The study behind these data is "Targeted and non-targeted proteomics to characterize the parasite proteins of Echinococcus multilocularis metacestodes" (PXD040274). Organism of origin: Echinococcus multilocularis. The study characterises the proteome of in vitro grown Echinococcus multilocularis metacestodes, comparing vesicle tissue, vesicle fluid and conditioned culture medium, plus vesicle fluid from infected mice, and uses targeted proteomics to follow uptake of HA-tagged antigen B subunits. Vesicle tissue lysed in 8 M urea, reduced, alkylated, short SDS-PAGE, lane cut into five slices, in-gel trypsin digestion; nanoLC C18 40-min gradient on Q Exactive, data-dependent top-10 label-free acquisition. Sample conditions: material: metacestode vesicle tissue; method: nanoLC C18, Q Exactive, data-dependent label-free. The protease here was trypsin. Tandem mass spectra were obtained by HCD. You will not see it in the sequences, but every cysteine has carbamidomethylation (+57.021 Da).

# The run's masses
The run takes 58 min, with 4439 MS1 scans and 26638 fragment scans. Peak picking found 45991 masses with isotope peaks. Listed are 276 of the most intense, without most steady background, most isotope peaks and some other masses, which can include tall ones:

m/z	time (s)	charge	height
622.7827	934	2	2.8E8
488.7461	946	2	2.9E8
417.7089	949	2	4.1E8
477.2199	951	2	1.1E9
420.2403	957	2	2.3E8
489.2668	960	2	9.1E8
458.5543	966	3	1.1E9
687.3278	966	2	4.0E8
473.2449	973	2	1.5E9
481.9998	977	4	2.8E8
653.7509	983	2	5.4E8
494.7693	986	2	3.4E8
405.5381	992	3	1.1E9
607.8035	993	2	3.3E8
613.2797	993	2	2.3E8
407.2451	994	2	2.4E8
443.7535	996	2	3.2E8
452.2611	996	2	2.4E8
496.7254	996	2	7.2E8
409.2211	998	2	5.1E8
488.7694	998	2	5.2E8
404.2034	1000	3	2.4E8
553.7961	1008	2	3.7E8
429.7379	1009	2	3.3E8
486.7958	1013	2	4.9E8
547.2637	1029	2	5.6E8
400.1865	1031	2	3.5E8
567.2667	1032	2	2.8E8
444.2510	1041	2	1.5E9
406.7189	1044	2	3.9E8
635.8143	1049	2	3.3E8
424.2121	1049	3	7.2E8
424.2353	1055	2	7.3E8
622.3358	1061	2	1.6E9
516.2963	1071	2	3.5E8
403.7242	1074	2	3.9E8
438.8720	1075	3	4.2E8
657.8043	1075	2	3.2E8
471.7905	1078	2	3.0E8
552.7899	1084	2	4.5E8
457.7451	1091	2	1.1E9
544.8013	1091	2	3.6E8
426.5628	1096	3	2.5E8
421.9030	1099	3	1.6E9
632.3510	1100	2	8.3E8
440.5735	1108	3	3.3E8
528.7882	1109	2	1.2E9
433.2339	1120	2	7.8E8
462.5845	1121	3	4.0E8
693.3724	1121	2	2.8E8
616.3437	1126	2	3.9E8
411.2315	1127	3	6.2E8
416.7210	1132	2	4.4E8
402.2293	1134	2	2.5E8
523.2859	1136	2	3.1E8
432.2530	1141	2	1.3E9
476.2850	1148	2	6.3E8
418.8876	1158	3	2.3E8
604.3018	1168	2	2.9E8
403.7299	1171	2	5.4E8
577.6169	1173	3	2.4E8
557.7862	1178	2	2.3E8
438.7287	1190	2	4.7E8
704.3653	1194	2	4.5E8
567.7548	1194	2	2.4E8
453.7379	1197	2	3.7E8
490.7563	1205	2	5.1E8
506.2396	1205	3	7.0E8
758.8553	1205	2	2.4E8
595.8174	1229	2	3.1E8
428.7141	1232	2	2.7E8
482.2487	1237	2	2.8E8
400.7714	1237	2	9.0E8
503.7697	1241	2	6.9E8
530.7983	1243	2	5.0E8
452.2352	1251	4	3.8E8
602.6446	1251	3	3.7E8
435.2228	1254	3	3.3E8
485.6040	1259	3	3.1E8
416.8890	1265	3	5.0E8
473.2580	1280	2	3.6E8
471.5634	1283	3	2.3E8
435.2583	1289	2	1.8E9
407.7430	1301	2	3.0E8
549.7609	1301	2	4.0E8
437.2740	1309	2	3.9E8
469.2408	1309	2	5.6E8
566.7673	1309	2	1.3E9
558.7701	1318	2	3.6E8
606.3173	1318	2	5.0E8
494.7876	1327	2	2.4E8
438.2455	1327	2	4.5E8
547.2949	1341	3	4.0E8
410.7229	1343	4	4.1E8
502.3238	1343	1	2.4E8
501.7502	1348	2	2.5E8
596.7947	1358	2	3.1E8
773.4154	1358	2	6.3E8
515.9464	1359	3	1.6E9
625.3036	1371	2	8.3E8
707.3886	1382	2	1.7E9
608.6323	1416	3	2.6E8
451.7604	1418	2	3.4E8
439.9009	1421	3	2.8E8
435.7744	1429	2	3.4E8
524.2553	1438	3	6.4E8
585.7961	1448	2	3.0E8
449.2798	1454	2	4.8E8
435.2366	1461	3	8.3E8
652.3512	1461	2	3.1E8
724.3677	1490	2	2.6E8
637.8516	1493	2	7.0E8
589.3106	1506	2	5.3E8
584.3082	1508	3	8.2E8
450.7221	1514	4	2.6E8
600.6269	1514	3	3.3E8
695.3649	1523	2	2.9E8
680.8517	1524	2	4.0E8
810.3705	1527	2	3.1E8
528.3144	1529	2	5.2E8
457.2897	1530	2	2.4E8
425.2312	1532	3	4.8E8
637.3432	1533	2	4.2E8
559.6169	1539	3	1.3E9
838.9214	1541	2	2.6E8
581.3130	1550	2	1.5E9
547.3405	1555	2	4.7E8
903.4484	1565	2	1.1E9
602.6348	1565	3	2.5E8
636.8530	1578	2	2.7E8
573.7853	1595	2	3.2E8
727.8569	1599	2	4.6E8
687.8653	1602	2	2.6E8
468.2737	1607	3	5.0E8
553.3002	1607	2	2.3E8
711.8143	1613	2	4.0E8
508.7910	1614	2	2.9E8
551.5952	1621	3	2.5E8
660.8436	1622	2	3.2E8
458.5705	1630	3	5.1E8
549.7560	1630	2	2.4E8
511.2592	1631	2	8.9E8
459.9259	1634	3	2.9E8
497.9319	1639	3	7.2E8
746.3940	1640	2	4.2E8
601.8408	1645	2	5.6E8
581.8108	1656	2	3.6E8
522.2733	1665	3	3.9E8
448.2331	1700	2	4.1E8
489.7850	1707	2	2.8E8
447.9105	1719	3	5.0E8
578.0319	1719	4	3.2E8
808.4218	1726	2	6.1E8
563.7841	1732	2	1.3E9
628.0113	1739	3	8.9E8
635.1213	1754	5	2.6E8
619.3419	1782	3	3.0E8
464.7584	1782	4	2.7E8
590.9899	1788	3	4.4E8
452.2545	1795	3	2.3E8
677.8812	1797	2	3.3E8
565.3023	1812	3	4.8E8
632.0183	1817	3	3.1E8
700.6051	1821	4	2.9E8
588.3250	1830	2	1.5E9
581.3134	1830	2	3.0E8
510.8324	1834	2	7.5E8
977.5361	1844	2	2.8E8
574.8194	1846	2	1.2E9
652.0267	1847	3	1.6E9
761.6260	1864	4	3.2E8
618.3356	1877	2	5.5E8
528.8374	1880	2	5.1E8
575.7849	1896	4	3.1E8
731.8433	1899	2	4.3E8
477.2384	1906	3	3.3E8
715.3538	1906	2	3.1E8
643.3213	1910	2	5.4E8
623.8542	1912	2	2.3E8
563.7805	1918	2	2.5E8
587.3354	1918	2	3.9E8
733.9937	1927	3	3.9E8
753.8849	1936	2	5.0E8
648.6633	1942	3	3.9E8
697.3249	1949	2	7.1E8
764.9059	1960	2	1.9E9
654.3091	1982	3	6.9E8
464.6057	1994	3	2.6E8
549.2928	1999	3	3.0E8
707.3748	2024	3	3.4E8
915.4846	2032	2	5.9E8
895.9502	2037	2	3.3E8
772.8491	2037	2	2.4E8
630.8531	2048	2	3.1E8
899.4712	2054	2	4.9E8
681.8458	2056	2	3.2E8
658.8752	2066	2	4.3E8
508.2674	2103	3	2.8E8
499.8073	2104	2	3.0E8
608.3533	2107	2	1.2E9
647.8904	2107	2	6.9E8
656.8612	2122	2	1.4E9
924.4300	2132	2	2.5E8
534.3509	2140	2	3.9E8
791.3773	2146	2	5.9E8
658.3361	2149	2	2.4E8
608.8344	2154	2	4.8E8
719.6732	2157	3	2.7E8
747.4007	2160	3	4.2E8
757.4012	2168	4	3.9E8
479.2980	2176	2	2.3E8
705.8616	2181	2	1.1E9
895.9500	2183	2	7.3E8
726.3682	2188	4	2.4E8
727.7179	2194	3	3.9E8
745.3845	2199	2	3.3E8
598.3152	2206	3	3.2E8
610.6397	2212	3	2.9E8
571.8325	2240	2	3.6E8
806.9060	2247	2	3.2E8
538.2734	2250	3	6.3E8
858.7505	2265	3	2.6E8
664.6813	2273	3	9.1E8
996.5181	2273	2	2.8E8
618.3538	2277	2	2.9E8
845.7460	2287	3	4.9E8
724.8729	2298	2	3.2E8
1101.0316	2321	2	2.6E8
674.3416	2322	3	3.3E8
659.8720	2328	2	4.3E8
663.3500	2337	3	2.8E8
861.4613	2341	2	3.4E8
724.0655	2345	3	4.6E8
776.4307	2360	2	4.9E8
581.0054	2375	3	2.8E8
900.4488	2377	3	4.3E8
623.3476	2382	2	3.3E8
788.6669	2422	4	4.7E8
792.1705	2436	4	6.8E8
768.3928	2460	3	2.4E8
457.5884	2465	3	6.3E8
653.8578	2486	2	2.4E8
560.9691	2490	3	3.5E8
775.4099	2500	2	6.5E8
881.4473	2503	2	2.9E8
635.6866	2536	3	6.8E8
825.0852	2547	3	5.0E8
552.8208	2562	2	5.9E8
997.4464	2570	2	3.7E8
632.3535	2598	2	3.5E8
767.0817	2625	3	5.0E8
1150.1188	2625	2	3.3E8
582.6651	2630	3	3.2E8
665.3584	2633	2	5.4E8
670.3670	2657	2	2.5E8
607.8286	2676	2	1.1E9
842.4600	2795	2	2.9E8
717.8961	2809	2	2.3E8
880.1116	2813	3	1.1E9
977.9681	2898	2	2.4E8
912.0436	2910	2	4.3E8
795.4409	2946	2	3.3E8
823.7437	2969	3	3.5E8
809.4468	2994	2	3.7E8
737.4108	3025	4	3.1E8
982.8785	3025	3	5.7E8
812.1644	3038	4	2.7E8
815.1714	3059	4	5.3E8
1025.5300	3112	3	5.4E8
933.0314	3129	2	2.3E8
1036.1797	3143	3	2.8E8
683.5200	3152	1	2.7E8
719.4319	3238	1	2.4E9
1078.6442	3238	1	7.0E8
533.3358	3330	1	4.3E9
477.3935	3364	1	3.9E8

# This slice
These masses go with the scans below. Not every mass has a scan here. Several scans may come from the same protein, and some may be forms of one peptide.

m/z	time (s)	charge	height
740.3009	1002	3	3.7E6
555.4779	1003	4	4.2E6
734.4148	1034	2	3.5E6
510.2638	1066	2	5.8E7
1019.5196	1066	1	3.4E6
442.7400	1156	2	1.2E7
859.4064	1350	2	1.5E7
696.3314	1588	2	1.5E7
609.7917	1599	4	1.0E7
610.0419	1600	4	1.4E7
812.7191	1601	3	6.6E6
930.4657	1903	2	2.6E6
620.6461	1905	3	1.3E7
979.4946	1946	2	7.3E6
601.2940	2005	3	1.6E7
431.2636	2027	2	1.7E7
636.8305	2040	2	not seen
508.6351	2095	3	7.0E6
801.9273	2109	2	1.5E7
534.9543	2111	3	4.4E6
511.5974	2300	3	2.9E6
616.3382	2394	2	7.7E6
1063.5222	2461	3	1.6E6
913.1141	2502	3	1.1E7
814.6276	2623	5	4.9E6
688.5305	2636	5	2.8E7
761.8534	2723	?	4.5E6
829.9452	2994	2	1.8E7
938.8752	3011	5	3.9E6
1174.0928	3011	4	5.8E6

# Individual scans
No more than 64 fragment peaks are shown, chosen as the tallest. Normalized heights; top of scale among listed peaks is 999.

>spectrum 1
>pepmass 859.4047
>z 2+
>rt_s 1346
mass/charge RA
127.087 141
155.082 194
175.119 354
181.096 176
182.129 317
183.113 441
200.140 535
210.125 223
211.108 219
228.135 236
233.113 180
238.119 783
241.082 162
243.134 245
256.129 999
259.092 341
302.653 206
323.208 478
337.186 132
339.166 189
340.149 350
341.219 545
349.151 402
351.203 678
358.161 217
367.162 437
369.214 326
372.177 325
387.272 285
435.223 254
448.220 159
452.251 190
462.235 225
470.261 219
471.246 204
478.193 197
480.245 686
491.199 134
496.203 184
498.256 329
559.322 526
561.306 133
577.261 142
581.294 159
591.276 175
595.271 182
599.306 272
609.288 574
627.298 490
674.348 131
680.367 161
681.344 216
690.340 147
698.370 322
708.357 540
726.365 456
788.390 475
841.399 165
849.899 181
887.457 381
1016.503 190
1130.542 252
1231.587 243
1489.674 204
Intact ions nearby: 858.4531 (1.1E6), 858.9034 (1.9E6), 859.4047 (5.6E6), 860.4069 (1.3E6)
Peak labels:
175.119,y1+
387.272,y3+
559.322,y5+
674.348,y6+
788.390,y7+
887.457,y8+
1016.503,y9+
1130.542,y10+
1231.587,y11+
1489.674,y13+
228.135,b2+
435.223,y8-H2O++
210.125,b2-H2O+
211.108,b2-NH3+
339.166,b3-H2O+
340.149,b3-NH3+
200.140,a2+
849.899,prec-H2O++
358.161,internal-VEE
Best candidate: QVEETNEVNDGDIVR selected as M+1
Reliability: 0.99
From: Tegumental antigen (EmuJ_001193900, A0A068XYS2)

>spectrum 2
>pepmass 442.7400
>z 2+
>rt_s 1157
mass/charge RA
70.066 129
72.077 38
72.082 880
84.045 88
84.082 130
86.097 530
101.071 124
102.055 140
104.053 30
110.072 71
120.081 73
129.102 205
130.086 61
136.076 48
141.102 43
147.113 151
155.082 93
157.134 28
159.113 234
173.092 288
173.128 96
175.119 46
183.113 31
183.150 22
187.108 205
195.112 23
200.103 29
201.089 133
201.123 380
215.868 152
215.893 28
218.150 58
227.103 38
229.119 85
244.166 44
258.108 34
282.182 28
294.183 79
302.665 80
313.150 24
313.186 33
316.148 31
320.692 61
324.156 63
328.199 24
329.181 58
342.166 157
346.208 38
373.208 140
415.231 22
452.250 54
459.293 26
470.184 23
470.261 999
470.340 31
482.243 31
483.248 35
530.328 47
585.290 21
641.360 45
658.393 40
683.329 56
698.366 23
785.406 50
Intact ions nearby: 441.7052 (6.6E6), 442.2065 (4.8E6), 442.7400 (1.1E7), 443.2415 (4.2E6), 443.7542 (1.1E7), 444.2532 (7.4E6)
Peak labels:
147.113,y1+
373.208,y3+
470.261,y4+
585.290,y5+
698.366,y6+
785.406,y7+
187.108,b2+
129.102,y1-H2O+
130.086,y1-NH3+
452.250,y4-H2O+
282.182,b3-H2O+
159.113,a2+
173.128,internal-SI-CO
183.113,internal-SI-H2O
195.112,internal-PP
201.123,internal-SI
227.103,internal-PE
229.119,internal-ID
316.148,internal-SID
324.156,internal-PPE
70.066,imm(P)
72.082,imm(V)
84.045,imm(E-H2O)
84.082,imm(K-NH3)
86.097,imm(L/I)
102.055,imm(E)
Best candidate: VSIDPPEK
Reliability: 0.99
From: Glycoprotein Antigen 5 (EmuJ_000184900, A0A087W0J4)

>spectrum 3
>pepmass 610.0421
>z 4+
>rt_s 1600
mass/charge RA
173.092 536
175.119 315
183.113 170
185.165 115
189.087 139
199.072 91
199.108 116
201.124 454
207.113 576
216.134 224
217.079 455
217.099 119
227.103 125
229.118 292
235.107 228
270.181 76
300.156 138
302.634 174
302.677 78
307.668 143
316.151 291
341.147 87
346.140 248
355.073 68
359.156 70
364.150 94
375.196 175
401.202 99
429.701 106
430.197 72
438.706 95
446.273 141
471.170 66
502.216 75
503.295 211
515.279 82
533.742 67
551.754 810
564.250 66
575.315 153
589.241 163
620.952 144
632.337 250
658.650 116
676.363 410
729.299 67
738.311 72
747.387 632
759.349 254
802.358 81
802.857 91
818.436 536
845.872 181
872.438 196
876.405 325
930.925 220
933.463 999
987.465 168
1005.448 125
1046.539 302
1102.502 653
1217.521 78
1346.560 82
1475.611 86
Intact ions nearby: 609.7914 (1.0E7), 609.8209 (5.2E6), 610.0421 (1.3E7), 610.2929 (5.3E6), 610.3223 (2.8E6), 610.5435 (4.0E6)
Peak labels:
175.119,y1+
375.196,y3+
503.295,y4+
632.337,y5+
876.405,y7+
438.706,y7++
1005.448,y8+
1102.502,y9+
551.754,y9++
1217.521,y10+
1346.560,y11+
1475.611,y12+
738.311,y12++
802.358,y13++
845.872,y14++
564.250,y14+++
930.925,y16++
620.952,y16+++
987.465,y17++
658.650,y17+++
235.107,b2+
364.150,b3+
307.668,y5-H2O++
429.701,y7-H2O++
430.197,y7-NH3++
729.299,y12-H2O++
217.099,b2-H2O+
346.140,b3-H2O+
207.113,a2+
183.113,internal-LS-H2O
199.108,internal-PE-CO
201.124,internal-LS
216.134,internal-SK
227.103,internal-PE
229.118,internal-EV
270.181,internal-VLG
316.151,internal-SEV
471.170,internal-EEDP
502.216,internal-KEED
802.857,y13++ iso1
Best candidate: FSEVLGLSKEEDPEEDEKAER selected as M+1
Reliability: 0.99
From: Tegumental antigen (EmuJ_001193900, A0A068XYS2)

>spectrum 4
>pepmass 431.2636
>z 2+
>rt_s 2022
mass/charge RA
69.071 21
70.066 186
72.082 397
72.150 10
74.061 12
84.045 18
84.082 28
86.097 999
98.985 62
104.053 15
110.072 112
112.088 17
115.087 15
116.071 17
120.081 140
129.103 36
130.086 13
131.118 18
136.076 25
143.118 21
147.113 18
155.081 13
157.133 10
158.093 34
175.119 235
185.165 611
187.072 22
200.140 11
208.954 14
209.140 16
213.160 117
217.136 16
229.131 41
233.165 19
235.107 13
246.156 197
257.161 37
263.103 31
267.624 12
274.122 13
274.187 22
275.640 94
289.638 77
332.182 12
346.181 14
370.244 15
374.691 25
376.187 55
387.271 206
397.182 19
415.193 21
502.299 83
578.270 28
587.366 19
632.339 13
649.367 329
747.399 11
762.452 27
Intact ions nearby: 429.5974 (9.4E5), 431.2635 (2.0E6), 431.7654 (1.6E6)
Peak labels:
175.119,y1+
274.187,y2+
387.271,y3+
502.299,y4+
649.367,y5+
762.452,y6+
213.160,b2+
158.093,y1-NH3+
257.161,y2-NH3+
370.244,y3-NH3+
632.339,y5-NH3+
185.165,a2+
235.107,internal-FD-CO
263.103,internal-FD
376.187,internal-IFD
72.082,imm(V)
86.097,imm(L/I)
112.088,imm(R-NH3)
120.081,imm(F)
Best candidate: VIFDLVR
Reliability: 0.99
From: Tegumental antigen (EmuJ_001193900, A0A068XYS2)

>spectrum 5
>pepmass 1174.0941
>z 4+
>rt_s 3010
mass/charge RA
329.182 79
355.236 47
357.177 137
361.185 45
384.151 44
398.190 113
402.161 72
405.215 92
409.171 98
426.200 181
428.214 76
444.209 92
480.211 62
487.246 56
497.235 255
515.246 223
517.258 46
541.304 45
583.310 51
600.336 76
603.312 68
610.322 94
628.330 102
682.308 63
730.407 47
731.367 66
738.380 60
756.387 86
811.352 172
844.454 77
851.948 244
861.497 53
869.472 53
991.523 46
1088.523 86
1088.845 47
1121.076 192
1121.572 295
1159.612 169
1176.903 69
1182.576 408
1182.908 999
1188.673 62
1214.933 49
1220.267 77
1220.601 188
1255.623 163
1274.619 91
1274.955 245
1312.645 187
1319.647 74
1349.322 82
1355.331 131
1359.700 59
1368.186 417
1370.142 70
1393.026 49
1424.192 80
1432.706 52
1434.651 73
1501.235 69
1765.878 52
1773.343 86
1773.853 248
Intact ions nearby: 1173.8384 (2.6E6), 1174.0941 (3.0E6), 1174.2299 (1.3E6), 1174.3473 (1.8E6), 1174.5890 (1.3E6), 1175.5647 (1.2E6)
Peak labels:
861.497,y7+
1188.673,y10+
730.407,y12++
851.948,y14++
1121.076,y18++
1255.623,y21++
1319.647,y22++
1368.186,y23++
1432.706,y24++
1501.235,y25++
1773.343,y29++
1182.576,y29+++
1220.267,y30+++
1274.619,y31+++
329.182,b4+
444.209,b5+
515.246,b6+
628.330,b7+
756.387,b8+
869.472,b9+
844.454,y7-NH3+
1359.700,y23-NH3++
1424.192,y24-NH3++
426.200,b5-H2O+
497.235,b6-H2O+
610.322,b7-H2O+
738.380,b8-H2O+
600.336,a7+
355.236,internal-IQI
357.177,internal-AGLD
405.215,internal-QIY
428.214,internal-DAIQ
682.308,internal-PWNFH
811.352,internal-PWNFHE
1121.572,y18++ iso1
1182.908,y29+++ iso1
1220.601,y30+++ iso1
1274.955,y31+++ iso1
1773.853,y29++ iso1
Best candidate: SAGLDAIQIYIPWNFHEPKPGDYLFDNERDVVEFINLAQR selected as M+3
Reliability: 0.70
Lower-ranked matches: SAGLDAIQIYIPWN(deam)FHEPKPGDYLFDNERDVVEFINLAQR selected as M+2 - 0.15
Either deamidation, or the instrument picked a heavier isotope.
From: Beta-galactosidase (EmuJ_000741700, A0A068Y5S4)

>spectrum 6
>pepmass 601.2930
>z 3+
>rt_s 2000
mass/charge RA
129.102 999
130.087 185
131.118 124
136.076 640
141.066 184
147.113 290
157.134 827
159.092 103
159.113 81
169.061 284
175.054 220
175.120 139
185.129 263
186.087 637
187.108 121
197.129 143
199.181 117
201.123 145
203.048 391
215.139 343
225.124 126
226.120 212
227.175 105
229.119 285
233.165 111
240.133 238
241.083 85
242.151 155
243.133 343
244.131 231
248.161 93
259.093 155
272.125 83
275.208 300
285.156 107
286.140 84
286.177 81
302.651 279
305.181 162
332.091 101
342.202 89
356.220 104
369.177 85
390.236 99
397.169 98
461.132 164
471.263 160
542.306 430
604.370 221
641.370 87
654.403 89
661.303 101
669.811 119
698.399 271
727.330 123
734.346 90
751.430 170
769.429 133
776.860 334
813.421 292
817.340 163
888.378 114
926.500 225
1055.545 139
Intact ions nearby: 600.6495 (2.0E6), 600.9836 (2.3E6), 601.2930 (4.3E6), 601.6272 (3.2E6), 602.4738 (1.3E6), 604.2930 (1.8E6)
Peak labels:
147.113,y1+
275.208,y2+
390.236,y3+
604.370,y5+
751.430,y6+
203.048,b1+
332.091,b2+
461.132,b3+
817.340,b6+
888.378,b7+
129.102,y1-H2O+
130.087,y1-NH3+
187.108,y3-NH3++
175.054,a1+
136.076,imm(Y)
Best candidate: (ac)-CEELKDAYFTIDKK
Reliability: 0.99
From: Tegumental antigen (EmuJ_001193900, A0A068XYS2)

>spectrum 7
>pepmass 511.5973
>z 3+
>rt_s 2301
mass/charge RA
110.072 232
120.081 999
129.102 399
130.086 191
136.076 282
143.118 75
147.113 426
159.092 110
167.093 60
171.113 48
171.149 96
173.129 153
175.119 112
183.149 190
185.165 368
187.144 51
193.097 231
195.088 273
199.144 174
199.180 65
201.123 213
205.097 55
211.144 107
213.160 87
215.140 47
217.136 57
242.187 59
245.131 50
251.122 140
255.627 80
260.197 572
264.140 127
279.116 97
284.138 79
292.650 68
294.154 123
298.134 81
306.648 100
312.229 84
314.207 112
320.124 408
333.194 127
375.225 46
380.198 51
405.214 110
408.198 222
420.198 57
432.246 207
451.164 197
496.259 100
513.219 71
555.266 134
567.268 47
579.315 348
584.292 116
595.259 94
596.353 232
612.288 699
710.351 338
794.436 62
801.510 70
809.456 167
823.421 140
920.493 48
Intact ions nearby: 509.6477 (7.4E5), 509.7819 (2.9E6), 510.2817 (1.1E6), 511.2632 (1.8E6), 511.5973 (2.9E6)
Peak labels:
147.113,y1+
260.197,y2+
375.225,y3+
432.246,y4+
579.315,y5+
710.351,y6+
920.493,y8+
195.088,b2+
294.154,b3+
408.198,b4+
555.266,b5+
612.288,b6+
306.648,b6++
129.102,y1-H2O+
130.086,y1-NH3+
242.187,y2-H2O+
595.259,b6-NH3+
298.134,b6-NH3++
167.093,a2+
584.292,a6+
183.149,internal-PL-CO
205.097,internal-FG
211.144,internal-PL
217.136,internal-LM-CO
245.131,internal-LM
251.122,internal-MF-CO
279.116,internal-MF
320.124,internal-FGD
451.164,internal-MFGD
110.072,imm(H)
120.081,imm(F)
Best candidate: GHVNFGPLMFGDIK selected as M+1
Reliability: 0.99
From: Beta-galactosidase (EmuJ_000741700, A0A068Y5S4)

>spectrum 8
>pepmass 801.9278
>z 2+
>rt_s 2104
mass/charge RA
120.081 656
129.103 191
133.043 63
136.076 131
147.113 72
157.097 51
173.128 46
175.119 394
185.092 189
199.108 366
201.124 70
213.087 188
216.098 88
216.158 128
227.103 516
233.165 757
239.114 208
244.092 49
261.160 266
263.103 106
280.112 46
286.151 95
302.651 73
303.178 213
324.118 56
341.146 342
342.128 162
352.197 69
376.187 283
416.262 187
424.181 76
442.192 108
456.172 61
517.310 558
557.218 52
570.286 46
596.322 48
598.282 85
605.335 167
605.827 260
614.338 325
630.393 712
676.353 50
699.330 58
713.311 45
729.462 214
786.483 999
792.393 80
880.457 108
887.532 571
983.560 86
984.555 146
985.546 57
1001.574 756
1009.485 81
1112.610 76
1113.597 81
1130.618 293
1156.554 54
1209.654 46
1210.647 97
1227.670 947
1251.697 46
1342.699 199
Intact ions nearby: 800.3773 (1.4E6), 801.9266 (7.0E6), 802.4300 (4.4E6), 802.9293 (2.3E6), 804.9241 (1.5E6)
Peak labels:
175.119,y1+
303.178,y2+
416.262,y3+
517.310,y4+
630.393,y5+
729.462,y6+
786.483,y7+
887.532,y8+
1001.574,y9+
1130.618,y10+
1227.670,y11+
614.338,y11++
1342.699,y12+
261.160,b2+
376.187,b3+
286.151,y2-NH3+
983.560,y9-H2O+
984.555,y9-NH3+
1112.610,y10-H2O+
1113.597,y10-NH3+
1209.654,y11-H2O+
1210.647,y11-NH3+
605.335,y11-H2O++
605.827,y11-NH3++
233.165,a2+
129.103,internal-GV-CO
157.097,internal-GV
185.092,internal-DP-CO
199.108,internal-PE-CO
213.087,internal-DP
216.098,internal-NT
227.103,internal-PE
244.092,internal-EN
263.103,internal-FD
324.118,internal-DPE-H2O
341.146,internal-PEN
342.128,internal-DPE
442.192,internal-PENT
456.172,internal-DPEN
598.282,internal-PENTGV
120.081,imm(F)
Best candidate: LFDPENTGVITLQR
Reliability: 0.99
From: Tegumental antigen (EmuJ_001193900, A0A068XYS2)

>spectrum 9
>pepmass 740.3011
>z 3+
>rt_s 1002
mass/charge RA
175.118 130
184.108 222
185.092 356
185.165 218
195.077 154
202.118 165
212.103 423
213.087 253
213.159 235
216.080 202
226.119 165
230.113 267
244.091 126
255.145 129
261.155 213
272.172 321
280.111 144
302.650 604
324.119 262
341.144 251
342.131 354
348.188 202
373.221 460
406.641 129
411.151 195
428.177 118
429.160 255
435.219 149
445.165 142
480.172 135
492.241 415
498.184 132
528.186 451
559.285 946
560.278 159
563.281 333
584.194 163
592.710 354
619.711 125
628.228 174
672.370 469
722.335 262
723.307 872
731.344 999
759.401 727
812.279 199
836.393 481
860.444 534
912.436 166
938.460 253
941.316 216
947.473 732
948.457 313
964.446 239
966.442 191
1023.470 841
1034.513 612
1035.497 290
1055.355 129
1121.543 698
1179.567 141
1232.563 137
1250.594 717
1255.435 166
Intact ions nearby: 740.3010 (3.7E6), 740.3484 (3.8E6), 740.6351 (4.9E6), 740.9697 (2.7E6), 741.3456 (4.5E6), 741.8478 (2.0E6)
Peak labels:
261.155,y2+
348.188,y3+
435.219,y4+
492.241,y5+
563.281,y6+
723.307,y7+
836.393,y8+
964.446,y9+
1035.497,y10+
445.165,b3+
812.279,b6+
406.641,b6++
941.316,b7+
1055.355,b8+
528.186,b8++
592.710,b9++
1255.435,b10+
628.228,b10++
584.194,b9-NH3++
619.711,b10-NH3++
280.111,a2+
Best candidate: CFHHDDENEAQICAGSSNK
Reliability: 0.99
From: Glycoprotein Antigen 5 (EmuJ_000184900, A0A087W0J4)

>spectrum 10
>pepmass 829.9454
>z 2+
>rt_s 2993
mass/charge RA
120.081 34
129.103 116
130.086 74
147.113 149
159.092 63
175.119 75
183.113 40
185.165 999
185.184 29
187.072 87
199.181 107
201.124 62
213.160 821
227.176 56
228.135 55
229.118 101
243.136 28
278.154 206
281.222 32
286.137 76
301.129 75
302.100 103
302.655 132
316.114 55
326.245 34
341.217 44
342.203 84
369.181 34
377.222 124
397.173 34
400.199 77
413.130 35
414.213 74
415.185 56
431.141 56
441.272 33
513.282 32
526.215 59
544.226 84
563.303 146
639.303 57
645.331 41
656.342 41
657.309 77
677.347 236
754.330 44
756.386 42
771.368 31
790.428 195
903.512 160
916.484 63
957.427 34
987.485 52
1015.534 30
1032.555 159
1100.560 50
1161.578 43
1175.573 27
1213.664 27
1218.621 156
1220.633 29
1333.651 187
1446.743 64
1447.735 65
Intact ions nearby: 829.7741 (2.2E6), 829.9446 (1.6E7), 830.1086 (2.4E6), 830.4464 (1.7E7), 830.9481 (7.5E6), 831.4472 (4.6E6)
Peak labels:
147.113,y1+
278.154,y2+
377.222,y3+
563.303,y4+
677.347,y5+
790.428,y6+
903.512,y7+
1032.555,y8+
1218.621,y10+
1333.651,y11+
1446.743,y12+
213.160,b2+
326.245,b3+
441.272,b4+
756.386,b7+
129.103,y1-H2O+
130.086,y1-NH3+
1015.534,y8-NH3+
185.165,a2+
187.072,internal-GE
199.181,internal-LL-CO
201.124,internal-LD-CO
227.176,internal-LL
228.135,internal-LN
229.118,internal-LD
243.136,internal-EL
301.129,internal-NW
302.100,internal-DGE
316.114,internal-GEE
341.217,internal-LLN
342.203,internal-LLD
400.199,internal-NWV
414.213,internal-LNW
415.185,internal-LDGE
431.141,internal-DGEE
513.282,internal-LNWV
159.092,imm(W)
1447.735,y12+ iso1
Best candidate: VLLDGEELLNWVMK
Reliability: 0.99
From: Beta-galactosidase (EmuJ_000741700, A0A068Y5S4)

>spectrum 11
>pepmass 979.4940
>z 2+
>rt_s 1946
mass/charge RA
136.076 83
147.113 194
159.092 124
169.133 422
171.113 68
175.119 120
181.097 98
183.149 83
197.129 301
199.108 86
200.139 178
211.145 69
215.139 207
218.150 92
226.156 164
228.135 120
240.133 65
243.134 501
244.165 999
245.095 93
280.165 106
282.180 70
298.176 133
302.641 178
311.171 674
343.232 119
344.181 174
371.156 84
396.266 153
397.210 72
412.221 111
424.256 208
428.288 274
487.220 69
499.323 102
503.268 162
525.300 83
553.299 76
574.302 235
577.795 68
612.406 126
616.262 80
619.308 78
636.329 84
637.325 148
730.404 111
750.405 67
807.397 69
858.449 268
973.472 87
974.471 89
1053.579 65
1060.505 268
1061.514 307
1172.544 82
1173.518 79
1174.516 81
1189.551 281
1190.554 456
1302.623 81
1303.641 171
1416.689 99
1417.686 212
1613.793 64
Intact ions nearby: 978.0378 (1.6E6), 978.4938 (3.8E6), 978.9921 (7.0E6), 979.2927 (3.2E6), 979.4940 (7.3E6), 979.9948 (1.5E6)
Peak labels:
147.113,y1+
244.165,y2+
343.232,y3+
503.268,y4+
574.302,y5+
858.449,y9+
973.472,y10+
1060.505,y11+
1189.551,y12+
1302.623,y13+
1416.689,y14+
243.134,b2+
344.181,b3+
226.156,y2-H2O+
636.329,b6-H2O+
637.325,b6-NH3+
750.405,b7-NH3+
215.139,a2+
228.135,internal-AGV
280.165,internal-TPV-H2O
298.176,internal-TPV
311.171,internal-PVN
412.221,internal-TPVN
424.256,internal-PVNI
553.299,internal-PVNIE
974.471,y10+ iso1
1061.514,y11+ iso1
1190.554,y12+ iso1
1417.686,y14+ iso1
Best candidate: LETPVNIESDGAGVACVPK selected as M+2
Reliability: 0.95
Lower-ranked matches: LETPVN(deam)IESDGAGVACVPK selected as M+1 - 0.05
Either deamidation, or the instrument picked a heavier isotope.
From: Glycoprotein Antigen 5 (EmuJ_000184900, A0A087W0J4)

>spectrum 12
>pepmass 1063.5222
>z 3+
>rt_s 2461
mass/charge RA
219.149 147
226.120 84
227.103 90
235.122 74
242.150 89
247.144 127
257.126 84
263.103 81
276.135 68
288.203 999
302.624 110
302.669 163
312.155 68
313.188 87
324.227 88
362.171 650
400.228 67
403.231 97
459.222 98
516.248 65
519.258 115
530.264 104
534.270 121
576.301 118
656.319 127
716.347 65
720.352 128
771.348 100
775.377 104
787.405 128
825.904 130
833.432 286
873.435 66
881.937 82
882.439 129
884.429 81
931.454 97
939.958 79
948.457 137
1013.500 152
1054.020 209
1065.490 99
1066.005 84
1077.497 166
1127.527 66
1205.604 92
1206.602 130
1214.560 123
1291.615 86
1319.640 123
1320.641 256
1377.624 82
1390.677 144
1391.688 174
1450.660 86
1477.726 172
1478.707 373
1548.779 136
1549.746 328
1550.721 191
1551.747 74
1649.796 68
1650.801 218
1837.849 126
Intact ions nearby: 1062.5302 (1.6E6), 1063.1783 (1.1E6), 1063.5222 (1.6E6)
Peak labels:
519.258,y4+
656.319,y5+
771.348,y6+
884.429,y7+
1127.527,y9+
1214.560,y10+
1377.624,y11+
313.188,b3+
1549.746,y26-NH3++
Best candidate: ALQQFQPHGPLVNSEYYSGWLDHWGEK selected as M+2
Reliability: 0.80
Lower-ranked matches: ALQQFQPHGPLVN(deam)SEYYSGWLDHWGEK selected as M+1 - 0.05; other - 0.15
Either deamidation, or the instrument picked a heavier isotope.
From: Beta-galactosidase (EmuJ_000741700, A0A068Y5S4)

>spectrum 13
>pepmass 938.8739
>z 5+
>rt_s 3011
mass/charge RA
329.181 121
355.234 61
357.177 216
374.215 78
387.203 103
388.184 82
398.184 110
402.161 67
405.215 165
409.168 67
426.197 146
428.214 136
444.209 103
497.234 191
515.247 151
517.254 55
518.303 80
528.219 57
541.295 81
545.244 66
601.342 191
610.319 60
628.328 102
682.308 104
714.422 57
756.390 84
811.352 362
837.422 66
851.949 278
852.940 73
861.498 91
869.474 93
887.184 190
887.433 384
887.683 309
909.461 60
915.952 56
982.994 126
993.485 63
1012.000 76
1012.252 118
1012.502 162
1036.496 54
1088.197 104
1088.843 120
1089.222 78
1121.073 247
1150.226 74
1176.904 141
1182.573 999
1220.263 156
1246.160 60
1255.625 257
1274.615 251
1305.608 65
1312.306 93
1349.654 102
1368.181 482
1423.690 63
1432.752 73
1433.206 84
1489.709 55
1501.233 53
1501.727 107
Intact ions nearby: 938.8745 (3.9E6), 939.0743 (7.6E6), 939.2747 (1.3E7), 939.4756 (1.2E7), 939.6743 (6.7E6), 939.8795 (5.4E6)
Peak labels:
374.215,y3+
601.342,y5+
714.422,y6+
861.498,y7+
851.949,y14++
909.461,y15++
982.994,y16++
1121.073,y18++
1255.625,y21++
837.422,y21+++
1368.181,y23++
1501.233,y25++
1088.197,y27+++
1150.226,y28+++
1182.573,y29+++
1220.263,y30+++
1274.615,y31+++
1312.306,y32+++
329.181,b4+
444.209,b5+
515.247,b6+
628.328,b7+
756.390,b8+
869.474,b9+
1423.690,y24-H2O++
426.197,b5-H2O+
497.234,b6-H2O+
610.319,b7-H2O+
355.234,internal-IQI
357.177,internal-AGLD
398.184,internal-PWN
405.215,internal-QIY
428.214,internal-DAIQ
528.219,internal-NFHE
682.308,internal-PWNFH
811.352,internal-PWNFHE
1501.727,y25++ iso1
Best candidate: SAGLDAIQIYIPWNFHEPKPGDYLFDNERDVVEFINLAQR
Reliability: 0.99
From: Beta-galactosidase (EmuJ_000741700, A0A068Y5S4)

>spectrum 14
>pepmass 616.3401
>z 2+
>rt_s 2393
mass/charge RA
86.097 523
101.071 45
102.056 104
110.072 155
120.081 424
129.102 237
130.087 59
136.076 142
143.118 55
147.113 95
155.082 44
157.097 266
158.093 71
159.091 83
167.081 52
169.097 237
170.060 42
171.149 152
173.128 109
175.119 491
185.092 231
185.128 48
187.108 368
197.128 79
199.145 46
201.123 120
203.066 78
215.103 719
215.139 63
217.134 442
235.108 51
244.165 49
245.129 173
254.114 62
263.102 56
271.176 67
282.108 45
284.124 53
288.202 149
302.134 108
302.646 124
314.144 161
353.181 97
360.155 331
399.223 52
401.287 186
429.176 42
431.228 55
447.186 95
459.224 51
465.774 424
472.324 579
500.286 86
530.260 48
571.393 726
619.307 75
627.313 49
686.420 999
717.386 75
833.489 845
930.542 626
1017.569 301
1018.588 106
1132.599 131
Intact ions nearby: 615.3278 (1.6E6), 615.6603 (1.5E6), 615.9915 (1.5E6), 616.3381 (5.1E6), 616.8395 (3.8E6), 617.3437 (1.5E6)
Peak labels:
175.119,y1+
288.202,y2+
401.287,y3+
472.324,y4+
571.393,y5+
686.420,y6+
833.489,y7+
930.542,y8+
465.774,y8++
1017.569,y9+
1132.599,y10+
215.103,b2+
302.134,b3+
158.093,y1-NH3+
271.176,y2-NH3+
500.286,y9-H2O++
284.124,b3-H2O+
187.108,a2+
157.097,internal-SP-CO
167.081,internal-SP-H2O
185.092,internal-SP
185.128,internal-AL
203.066,internal-DS
217.134,internal-PF-CO
235.108,internal-FD-CO
245.129,internal-PF
263.102,internal-FD
360.155,internal-PFD
399.223,internal-DVAL
447.186,internal-DSPF
459.224,internal-PFDV
530.260,internal-PFDVA
86.097,imm(L/I)
120.081,imm(F)
Best candidate: VDSPFDVALLR
Reliability: 0.99
From: Glycoprotein Antigen 5 (EmuJ_000184900, A0A087W0J4)

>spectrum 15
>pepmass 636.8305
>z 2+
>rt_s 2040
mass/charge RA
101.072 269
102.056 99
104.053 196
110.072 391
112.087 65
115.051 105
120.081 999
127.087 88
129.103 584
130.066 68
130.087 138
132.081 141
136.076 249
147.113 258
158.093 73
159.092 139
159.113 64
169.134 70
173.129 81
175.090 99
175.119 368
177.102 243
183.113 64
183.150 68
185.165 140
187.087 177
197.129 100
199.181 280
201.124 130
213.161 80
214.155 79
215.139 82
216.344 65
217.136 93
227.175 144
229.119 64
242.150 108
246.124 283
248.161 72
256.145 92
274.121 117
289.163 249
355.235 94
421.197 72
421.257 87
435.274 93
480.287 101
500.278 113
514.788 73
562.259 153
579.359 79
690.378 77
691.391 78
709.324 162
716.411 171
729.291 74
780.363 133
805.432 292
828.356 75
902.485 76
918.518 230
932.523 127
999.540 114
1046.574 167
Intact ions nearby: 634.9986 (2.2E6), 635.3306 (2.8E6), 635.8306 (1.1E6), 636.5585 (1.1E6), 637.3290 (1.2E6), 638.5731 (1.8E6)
Peak labels:
147.113,y1+
480.287,y4+
579.359,y5+
716.411,y6+
902.485,y7+
999.540,y8+
500.278,y8++
274.121,b2+
129.103,y1-H2O+
130.087,y1-NH3+
246.124,a2+
421.197,internal-PWH
690.378,internal-PWHVGI
110.072,imm(H)
136.076,imm(Y)
159.092,imm(W)
Best candidate: SWPWHVGIYK
Reliability: 0.99
From: Glycoprotein Antigen 5 (EmuJ_000184900, A0A087W0J4)
Likely also present: LLQINNGVFVR [z=2] - y1+ 175.119, b2+ 227.175, b3+ 355.235, y3+ 421.257, y6+ 691.391, y7+ 805.432, y8+ 918.518, y9+ 1046.574

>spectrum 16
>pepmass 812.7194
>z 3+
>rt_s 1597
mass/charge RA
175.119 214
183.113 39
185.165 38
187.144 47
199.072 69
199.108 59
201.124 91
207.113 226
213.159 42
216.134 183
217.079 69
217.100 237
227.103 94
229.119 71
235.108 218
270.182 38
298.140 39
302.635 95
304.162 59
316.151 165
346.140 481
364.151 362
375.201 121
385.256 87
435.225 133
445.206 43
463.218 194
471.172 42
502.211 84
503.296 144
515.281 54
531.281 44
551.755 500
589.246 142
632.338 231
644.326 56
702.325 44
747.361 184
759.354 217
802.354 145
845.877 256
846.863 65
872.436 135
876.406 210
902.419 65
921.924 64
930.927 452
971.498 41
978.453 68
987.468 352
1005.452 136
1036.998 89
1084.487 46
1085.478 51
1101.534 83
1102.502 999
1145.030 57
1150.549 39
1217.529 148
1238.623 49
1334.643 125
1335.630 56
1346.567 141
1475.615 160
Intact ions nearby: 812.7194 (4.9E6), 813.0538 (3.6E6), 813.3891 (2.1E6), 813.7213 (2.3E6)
Peak labels:
175.119,y1+
304.162,y2+
375.201,y3+
503.296,y4+
632.338,y5+
747.361,y6+
876.406,y7+
1005.452,y8+
1102.502,y9+
551.755,y9++
1217.529,y10+
1346.567,y11+
1475.615,y12+
802.354,y13++
845.877,y14++
902.419,y15++
930.927,y16++
987.468,y17++
1036.998,y18++
1101.534,y19++
1145.030,y20++
235.108,b2+
364.151,b3+
463.218,b4+
1334.643,b12+
1084.487,y9-H2O+
1085.478,y9-NH3+
921.924,y16-H2O++
978.453,y17-H2O++
217.100,b2-H2O+
346.140,b3-H2O+
445.206,b4-H2O+
207.113,a2+
435.225,a4+
183.113,internal-LS-H2O
185.165,internal-VL-CO
199.108,internal-PE-CO
201.124,internal-LS
213.159,internal-VL
216.134,internal-SK
227.103,internal-PE
229.119,internal-EV
270.182,internal-VLG
298.140,internal-SEV-H2O
316.151,internal-SEV
471.172,internal-EEDP
502.211,internal-KEED
Best candidate: FSEVLGLSKEEDPEEDEKAER
Reliability: 0.99
From: Tegumental antigen (EmuJ_001193900, A0A068XYS2)

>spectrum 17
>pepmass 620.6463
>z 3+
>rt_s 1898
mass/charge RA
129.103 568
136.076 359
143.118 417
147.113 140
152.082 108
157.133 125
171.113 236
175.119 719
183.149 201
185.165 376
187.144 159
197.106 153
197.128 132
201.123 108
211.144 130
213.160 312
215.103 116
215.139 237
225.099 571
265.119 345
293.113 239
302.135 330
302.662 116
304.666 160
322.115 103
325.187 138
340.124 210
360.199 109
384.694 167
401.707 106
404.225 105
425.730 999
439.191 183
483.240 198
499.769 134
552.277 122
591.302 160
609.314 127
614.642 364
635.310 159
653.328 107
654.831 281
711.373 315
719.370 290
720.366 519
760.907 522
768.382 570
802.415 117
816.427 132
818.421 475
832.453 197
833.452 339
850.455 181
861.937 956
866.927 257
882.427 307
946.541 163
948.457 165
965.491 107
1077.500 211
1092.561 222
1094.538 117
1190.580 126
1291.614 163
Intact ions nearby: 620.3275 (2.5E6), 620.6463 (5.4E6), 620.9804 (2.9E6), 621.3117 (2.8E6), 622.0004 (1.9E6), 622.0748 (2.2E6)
Peak labels:
175.119,y1+
304.666,y4++
850.455,y6+
425.730,y6++
965.491,y7+
483.240,y7++
654.831,y10++
711.373,y11++
760.907,y12++
818.421,y13++
861.937,y14++
225.099,b2+
340.124,b3+
439.191,b4+
552.277,b5+
653.328,b6+
591.302,y4-NH3+
948.457,y7-NH3+
1077.500,y8-NH3+
1190.580,y9-NH3+
1291.614,y10-NH3+
322.115,b3-H2O+
635.310,b6-H2O+
197.106,a2+
614.642,prec-H2O+++
185.165,internal-VI-CO
187.144,internal-IT-CO
197.128,internal-IT-H2O
213.160,internal-VI
215.103,internal-DV
215.139,internal-IT
302.135,internal-SDV
136.076,imm(Y)
Best candidate: HSDVITIEDLENYRR
Reliability: 0.99
From: Tegumental antigen (EmuJ_001193900, A0A068XYS2)

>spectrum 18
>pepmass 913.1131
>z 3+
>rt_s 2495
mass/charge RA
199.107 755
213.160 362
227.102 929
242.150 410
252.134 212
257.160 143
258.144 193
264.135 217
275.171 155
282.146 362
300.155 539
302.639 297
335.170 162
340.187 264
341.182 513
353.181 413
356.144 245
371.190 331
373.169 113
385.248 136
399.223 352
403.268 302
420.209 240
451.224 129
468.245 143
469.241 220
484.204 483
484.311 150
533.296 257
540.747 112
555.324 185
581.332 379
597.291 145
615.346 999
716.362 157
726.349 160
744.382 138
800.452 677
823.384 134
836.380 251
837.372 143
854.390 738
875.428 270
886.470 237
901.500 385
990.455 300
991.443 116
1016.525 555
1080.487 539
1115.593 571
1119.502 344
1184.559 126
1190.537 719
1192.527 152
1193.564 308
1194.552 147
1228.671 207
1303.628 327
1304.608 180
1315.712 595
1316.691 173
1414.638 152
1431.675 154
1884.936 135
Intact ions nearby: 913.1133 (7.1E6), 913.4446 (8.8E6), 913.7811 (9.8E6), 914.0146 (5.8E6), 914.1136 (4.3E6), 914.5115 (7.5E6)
Peak labels:
275.171,y2+
403.268,y3+
615.346,y5+
744.382,y6+
875.428,y7+
990.455,y8+
1119.502,y9+
1190.537,y10+
1303.628,y11+
1431.675,y12+
199.107,b2+
300.155,b3+
371.190,b4+
468.245,b5+
597.291,b6+
854.390,b8+
1080.487,b10+
1193.564,b11+
257.160,y2-H2O+
258.144,y2-NH3+
1414.638,y12-NH3+
282.146,b3-H2O+
353.181,b4-H2O+
836.380,b8-H2O+
837.372,b8-NH3+
227.102,internal-PE
242.150,internal-LQ
340.187,internal-PEI
341.182,internal-PDK
356.144,internal-PEE
469.241,internal-PDKQ
484.204,internal-PEEQ
581.332,internal-PEILQ
Best candidate: TPTAPEEQPEILQIAEDMEPDKQK
Reliability: 0.98
From: Tegumental antigen (EmuJ_001193900, A0A068XYS2)

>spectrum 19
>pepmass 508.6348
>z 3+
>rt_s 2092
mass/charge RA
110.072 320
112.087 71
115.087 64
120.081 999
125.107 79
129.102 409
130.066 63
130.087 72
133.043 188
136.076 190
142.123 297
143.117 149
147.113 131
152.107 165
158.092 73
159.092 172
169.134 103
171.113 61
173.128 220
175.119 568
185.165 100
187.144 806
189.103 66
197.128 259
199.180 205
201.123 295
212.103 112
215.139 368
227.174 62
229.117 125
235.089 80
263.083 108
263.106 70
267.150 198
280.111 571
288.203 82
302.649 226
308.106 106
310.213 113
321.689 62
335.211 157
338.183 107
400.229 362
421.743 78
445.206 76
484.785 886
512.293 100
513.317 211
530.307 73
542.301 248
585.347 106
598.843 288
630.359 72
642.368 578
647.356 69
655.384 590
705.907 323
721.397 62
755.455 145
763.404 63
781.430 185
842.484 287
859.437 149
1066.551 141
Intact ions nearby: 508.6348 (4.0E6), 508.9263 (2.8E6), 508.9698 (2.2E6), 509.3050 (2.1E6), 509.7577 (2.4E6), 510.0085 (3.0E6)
Peak labels:
175.119,y1+
288.203,y2+
513.317,y4+
335.211,y5++
484.785,y8++
542.301,y9++
598.843,y10++
655.384,y11++
705.907,y12++
215.139,b2+
158.092,y1-NH3+
781.430,y6-NH3+
197.128,b2-H2O+
310.213,b3-H2O+
187.144,a2+
112.087,imm(R-NH3)
Best candidate: LTLLDGIERPQLR
Reliability: 0.99
From: Phospholipid scramblase (A0A068Y924)
Likely also present: CFFDISIGGKPAGR [z=3] - b2+ 308.106, y4+ 400.229, y6+ 585.347, y7+ 642.368, y8+ 755.455, y9+ 842.484

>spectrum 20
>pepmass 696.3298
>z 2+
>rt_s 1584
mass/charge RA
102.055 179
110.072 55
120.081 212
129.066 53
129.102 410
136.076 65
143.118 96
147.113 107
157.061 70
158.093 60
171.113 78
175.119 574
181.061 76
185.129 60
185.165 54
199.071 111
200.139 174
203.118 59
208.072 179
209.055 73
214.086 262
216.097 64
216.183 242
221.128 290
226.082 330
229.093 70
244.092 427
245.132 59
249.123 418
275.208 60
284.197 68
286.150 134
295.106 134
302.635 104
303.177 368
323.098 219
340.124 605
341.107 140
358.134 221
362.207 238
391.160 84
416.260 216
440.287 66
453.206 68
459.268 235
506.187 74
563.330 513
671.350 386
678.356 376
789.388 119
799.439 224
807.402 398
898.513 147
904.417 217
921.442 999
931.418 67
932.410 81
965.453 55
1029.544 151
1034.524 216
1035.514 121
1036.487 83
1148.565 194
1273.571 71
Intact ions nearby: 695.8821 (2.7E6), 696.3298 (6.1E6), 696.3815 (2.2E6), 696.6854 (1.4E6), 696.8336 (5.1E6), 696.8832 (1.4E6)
Peak labels:
175.119,y1+
303.177,y2+
416.260,y3+
563.330,y4+
678.356,y5+
807.402,y6+
921.442,y7+
1034.524,y8+
1148.565,y9+
244.092,b2+
358.134,b3+
158.093,y1-NH3+
286.150,y2-NH3+
789.388,y6-H2O+
904.417,y7-NH3+
226.082,b2-H2O+
340.124,b3-H2O+
341.107,b3-NH3+
453.206,b4-H2O+
102.055,a1+
216.097,a2+
229.093,internal-NN
506.187,internal-NEDF
120.081,imm(F)
Best candidate: ENNLNEDFIQR
Reliability: 0.99
From: Tegumental antigen (EmuJ_001193900, A0A068XYS2)
Likely also present: TFIMVKPDGVQR [z=2] - b2+ 249.123, b3+ 362.207, y4+ 459.268, y6+ 671.350, y7+ 799.439, y8+ 898.513, y9+ 1029.544

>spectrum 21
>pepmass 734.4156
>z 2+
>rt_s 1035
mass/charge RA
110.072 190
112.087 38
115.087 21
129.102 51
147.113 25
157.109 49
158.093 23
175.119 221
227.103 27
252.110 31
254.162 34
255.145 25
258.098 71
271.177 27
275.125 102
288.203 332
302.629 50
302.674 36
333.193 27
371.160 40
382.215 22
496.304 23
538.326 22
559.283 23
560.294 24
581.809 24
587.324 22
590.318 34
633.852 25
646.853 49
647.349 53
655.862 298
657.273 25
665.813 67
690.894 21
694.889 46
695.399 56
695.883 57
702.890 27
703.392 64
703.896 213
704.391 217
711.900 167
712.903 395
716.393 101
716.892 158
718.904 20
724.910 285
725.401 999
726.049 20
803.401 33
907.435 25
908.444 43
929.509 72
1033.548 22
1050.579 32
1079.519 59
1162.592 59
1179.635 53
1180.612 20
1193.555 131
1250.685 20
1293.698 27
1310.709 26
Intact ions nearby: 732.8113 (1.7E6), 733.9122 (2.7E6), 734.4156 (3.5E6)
Peak labels:
175.119,y1+
288.203,y2+
929.509,y8+
1310.709,y11+
655.862,y11++
254.162,b2+
382.215,b3+
538.326,b4+
1050.579,b9+
1179.635,b10+
590.318,b10++
646.853,b11++
157.109,y1-H2O+
158.093,y1-NH3+
271.177,y2-NH3+
1293.698,y11-NH3+
647.349,y11-NH3++
1033.548,b9-NH3+
1162.592,b10-NH3+
581.809,b10-NH3++
724.910,prec-H2O++
725.401,prec-NH3++
112.087,imm(R-NH3)
Best candidate: RPQRPTSLNEIR selected as M+1
Reliability: 0.99
From: Glycoprotein Antigen 5 (EmuJ_000184900, A0A087W0J4)

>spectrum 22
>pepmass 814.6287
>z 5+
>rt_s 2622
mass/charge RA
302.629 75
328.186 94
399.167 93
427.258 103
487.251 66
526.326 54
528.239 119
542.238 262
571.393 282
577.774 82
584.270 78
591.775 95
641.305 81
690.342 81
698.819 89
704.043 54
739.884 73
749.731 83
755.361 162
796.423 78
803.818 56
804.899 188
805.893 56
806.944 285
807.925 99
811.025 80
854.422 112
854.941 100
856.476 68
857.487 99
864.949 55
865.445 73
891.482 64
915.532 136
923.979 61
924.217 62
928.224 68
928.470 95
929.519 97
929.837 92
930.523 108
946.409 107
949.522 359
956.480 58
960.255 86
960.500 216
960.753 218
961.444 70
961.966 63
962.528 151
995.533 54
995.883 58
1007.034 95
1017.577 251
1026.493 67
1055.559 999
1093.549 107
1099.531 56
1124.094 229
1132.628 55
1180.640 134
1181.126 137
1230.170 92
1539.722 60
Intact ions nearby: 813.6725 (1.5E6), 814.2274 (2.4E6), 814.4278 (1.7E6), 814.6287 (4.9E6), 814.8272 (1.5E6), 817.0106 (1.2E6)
Peak labels:
571.393,y5+
1017.577,y9+
806.944,y14++
856.476,y15++
949.522,y16++
1007.034,y17++
1055.559,y18++
704.043,y18+++
1124.094,y19++
749.731,y19+++
1180.640,y20++
1230.170,y21++
929.519,y24+++
962.528,y25+++
995.533,y26+++
487.251,b4+
946.409,b8+
542.238,b9++
591.775,b10++
641.305,b11++
698.819,b12++
755.361,b13++
804.899,b14++
854.422,b15++
328.186,internal-VDL
399.167,internal-PDW
427.258,internal-VVDL
Best candidate: TQKEQESDHVVDLVVIHPDWVPQRVDSPFDVALLR selected as M+2
Reliability: 0.99
From: Glycoprotein Antigen 5 (EmuJ_000184900, A0A087W0J4)

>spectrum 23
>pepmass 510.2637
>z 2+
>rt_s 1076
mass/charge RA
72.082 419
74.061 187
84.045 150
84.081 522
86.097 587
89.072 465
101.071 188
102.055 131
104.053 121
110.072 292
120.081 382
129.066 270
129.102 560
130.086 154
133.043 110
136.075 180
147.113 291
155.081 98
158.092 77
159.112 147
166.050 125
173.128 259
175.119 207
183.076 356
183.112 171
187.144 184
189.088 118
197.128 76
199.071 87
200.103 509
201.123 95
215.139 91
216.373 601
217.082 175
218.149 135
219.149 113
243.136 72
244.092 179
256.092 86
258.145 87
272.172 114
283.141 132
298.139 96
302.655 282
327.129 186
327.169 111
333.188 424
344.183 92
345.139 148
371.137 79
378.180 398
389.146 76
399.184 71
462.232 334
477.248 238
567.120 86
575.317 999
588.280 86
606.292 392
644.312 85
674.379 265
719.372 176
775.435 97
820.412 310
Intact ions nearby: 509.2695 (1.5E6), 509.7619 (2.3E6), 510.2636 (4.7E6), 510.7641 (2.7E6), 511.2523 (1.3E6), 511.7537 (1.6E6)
Peak labels:
175.119,y1+
333.188,y3+
462.232,y4+
575.317,y5+
674.379,y6+
775.435,y7+
129.066,b2+
244.092,b3+
345.139,b4+
158.092,y1-NH3+
327.129,b4-H2O+
101.071,a2+
72.082,imm(V)
74.061,imm(T)
84.045,imm(E-H2O)
86.097,imm(L/I)
102.055,imm(E)
Best candidate: AGDTVLEGTR selected as M+1
Reliability: 0.99
From: Glycoprotein Antigen 5 (EmuJ_000184900, A0A087W0J4)

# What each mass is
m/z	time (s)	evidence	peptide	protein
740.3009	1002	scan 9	CFHHDDENEAQICAGSSNK	Glycoprotein Antigen 5 (A0A087W0J4)
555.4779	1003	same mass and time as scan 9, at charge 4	CFHHDDENEAQICAGSSNK	Glycoprotein Antigen 5 (A0A087W0J4)
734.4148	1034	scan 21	RPQRPTSLNEIR selected as M+1	Glycoprotein Antigen 5 (A0A087W0J4)
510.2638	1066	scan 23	AGDTVLEGTR selected as M+1	Glycoprotein Antigen 5 (A0A087W0J4)
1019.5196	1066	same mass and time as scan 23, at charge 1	AGDTVLEGTR selected as M+1	Glycoprotein Antigen 5 (A0A087W0J4)
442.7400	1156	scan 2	VSIDPPEK	Glycoprotein Antigen 5 (A0A087W0J4)
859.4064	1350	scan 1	QVEETNEVNDGDIVR selected as M+1	Tegumental antigen (A0A068XYS2)
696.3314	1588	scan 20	ENNLNEDFIQR	Tegumental antigen (A0A068XYS2)
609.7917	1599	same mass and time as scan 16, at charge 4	FSEVLGLSKEEDPEEDEKAER	Tegumental antigen (A0A068XYS2)
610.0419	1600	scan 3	FSEVLGLSKEEDPEEDEKAER selected as M+1	Tegumental antigen (A0A068XYS2)
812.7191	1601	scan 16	FSEVLGLSKEEDPEEDEKAER	Tegumental antigen (A0A068XYS2)
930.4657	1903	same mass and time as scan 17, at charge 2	HSDVITIEDLENYRR	Tegumental antigen (A0A068XYS2)
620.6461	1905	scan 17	HSDVITIEDLENYRR	Tegumental antigen (A0A068XYS2)
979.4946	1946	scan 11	LETPVNIESDGAGVACVPK selected as M+2	Glycoprotein Antigen 5 (A0A087W0J4)
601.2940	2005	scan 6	(ac)-CEELKDAYFTIDKK	Tegumental antigen (A0A068XYS2)
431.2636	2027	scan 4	VIFDLVR	Tegumental antigen (A0A068XYS2)
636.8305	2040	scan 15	SWPWHVGIYK	Glycoprotein Antigen 5 (A0A087W0J4)
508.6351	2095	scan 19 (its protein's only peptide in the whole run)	LTLLDGIERPQLR	Phospholipid scramblase (A0A068Y924) (rests on one peptide)
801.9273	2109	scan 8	LFDPENTGVITLQR	Tegumental antigen (A0A068XYS2)
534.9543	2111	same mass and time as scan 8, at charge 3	LFDPENTGVITLQR	Tegumental antigen (A0A068XYS2)
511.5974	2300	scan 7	GHVNFGPLMFGDIK selected as M+1	Beta-galactosidase (A0A068Y5S4)
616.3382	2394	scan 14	VDSPFDVALLR	Glycoprotein Antigen 5 (A0A087W0J4)
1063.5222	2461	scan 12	ALQQFQPHGPLVNSEYYSGWLDHWGEK selected as M+2 (uncertain)	Beta-galactosidase (A0A068Y5S4)
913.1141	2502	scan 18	TPTAPEEQPEILQIAEDMEPDKQK	Tegumental antigen (A0A068XYS2)
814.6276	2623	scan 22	TQKEQESDHVVDLVVIHPDWVPQRVDSPFDVALLR selected as M+2	Glycoprotein Antigen 5 (A0A087W0J4)
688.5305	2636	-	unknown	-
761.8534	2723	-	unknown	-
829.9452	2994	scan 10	VLLDGEELLNWVMK	Beta-galactosidase (A0A068Y5S4)
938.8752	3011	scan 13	SAGLDAIQIYIPWNFHEPKPGDYLFDNERDVVEFINLAQR	Beta-galactosidase (A0A068Y5S4)
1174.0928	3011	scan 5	SAGLDAIQIYIPWNFHEPKPGDYLFDNERDVVEFINLAQR selected as M+3 (uncertain)	Beta-galactosidase (A0A068Y5S4)

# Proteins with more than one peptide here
- Scans 1, 3, 4, 6, 8, 16, 17, 18 and 20: 8 peptides of Tegumental antigen (EmuJ_001193900, A0A068XYS2). These scans cover residues 2-41 and 45-125 of its 177 residues.
- Scans 2, 9, 11, 14, 15, 21, 22 and 23: 8 peptides of Glycoprotein Antigen 5 (EmuJ_000184900, A0A087W0J4). These scans cover residues 199-208, 277-340 and 389-427 of its 484 residues.
- Scans 5, 7, 10, 12 and 13: 4 peptides of Beta-galactosidase (EmuJ_000741700, A0A068Y5S4). These scans cover residues 118-157, 302-328, 528-541 and 547-560 of its 679 residues.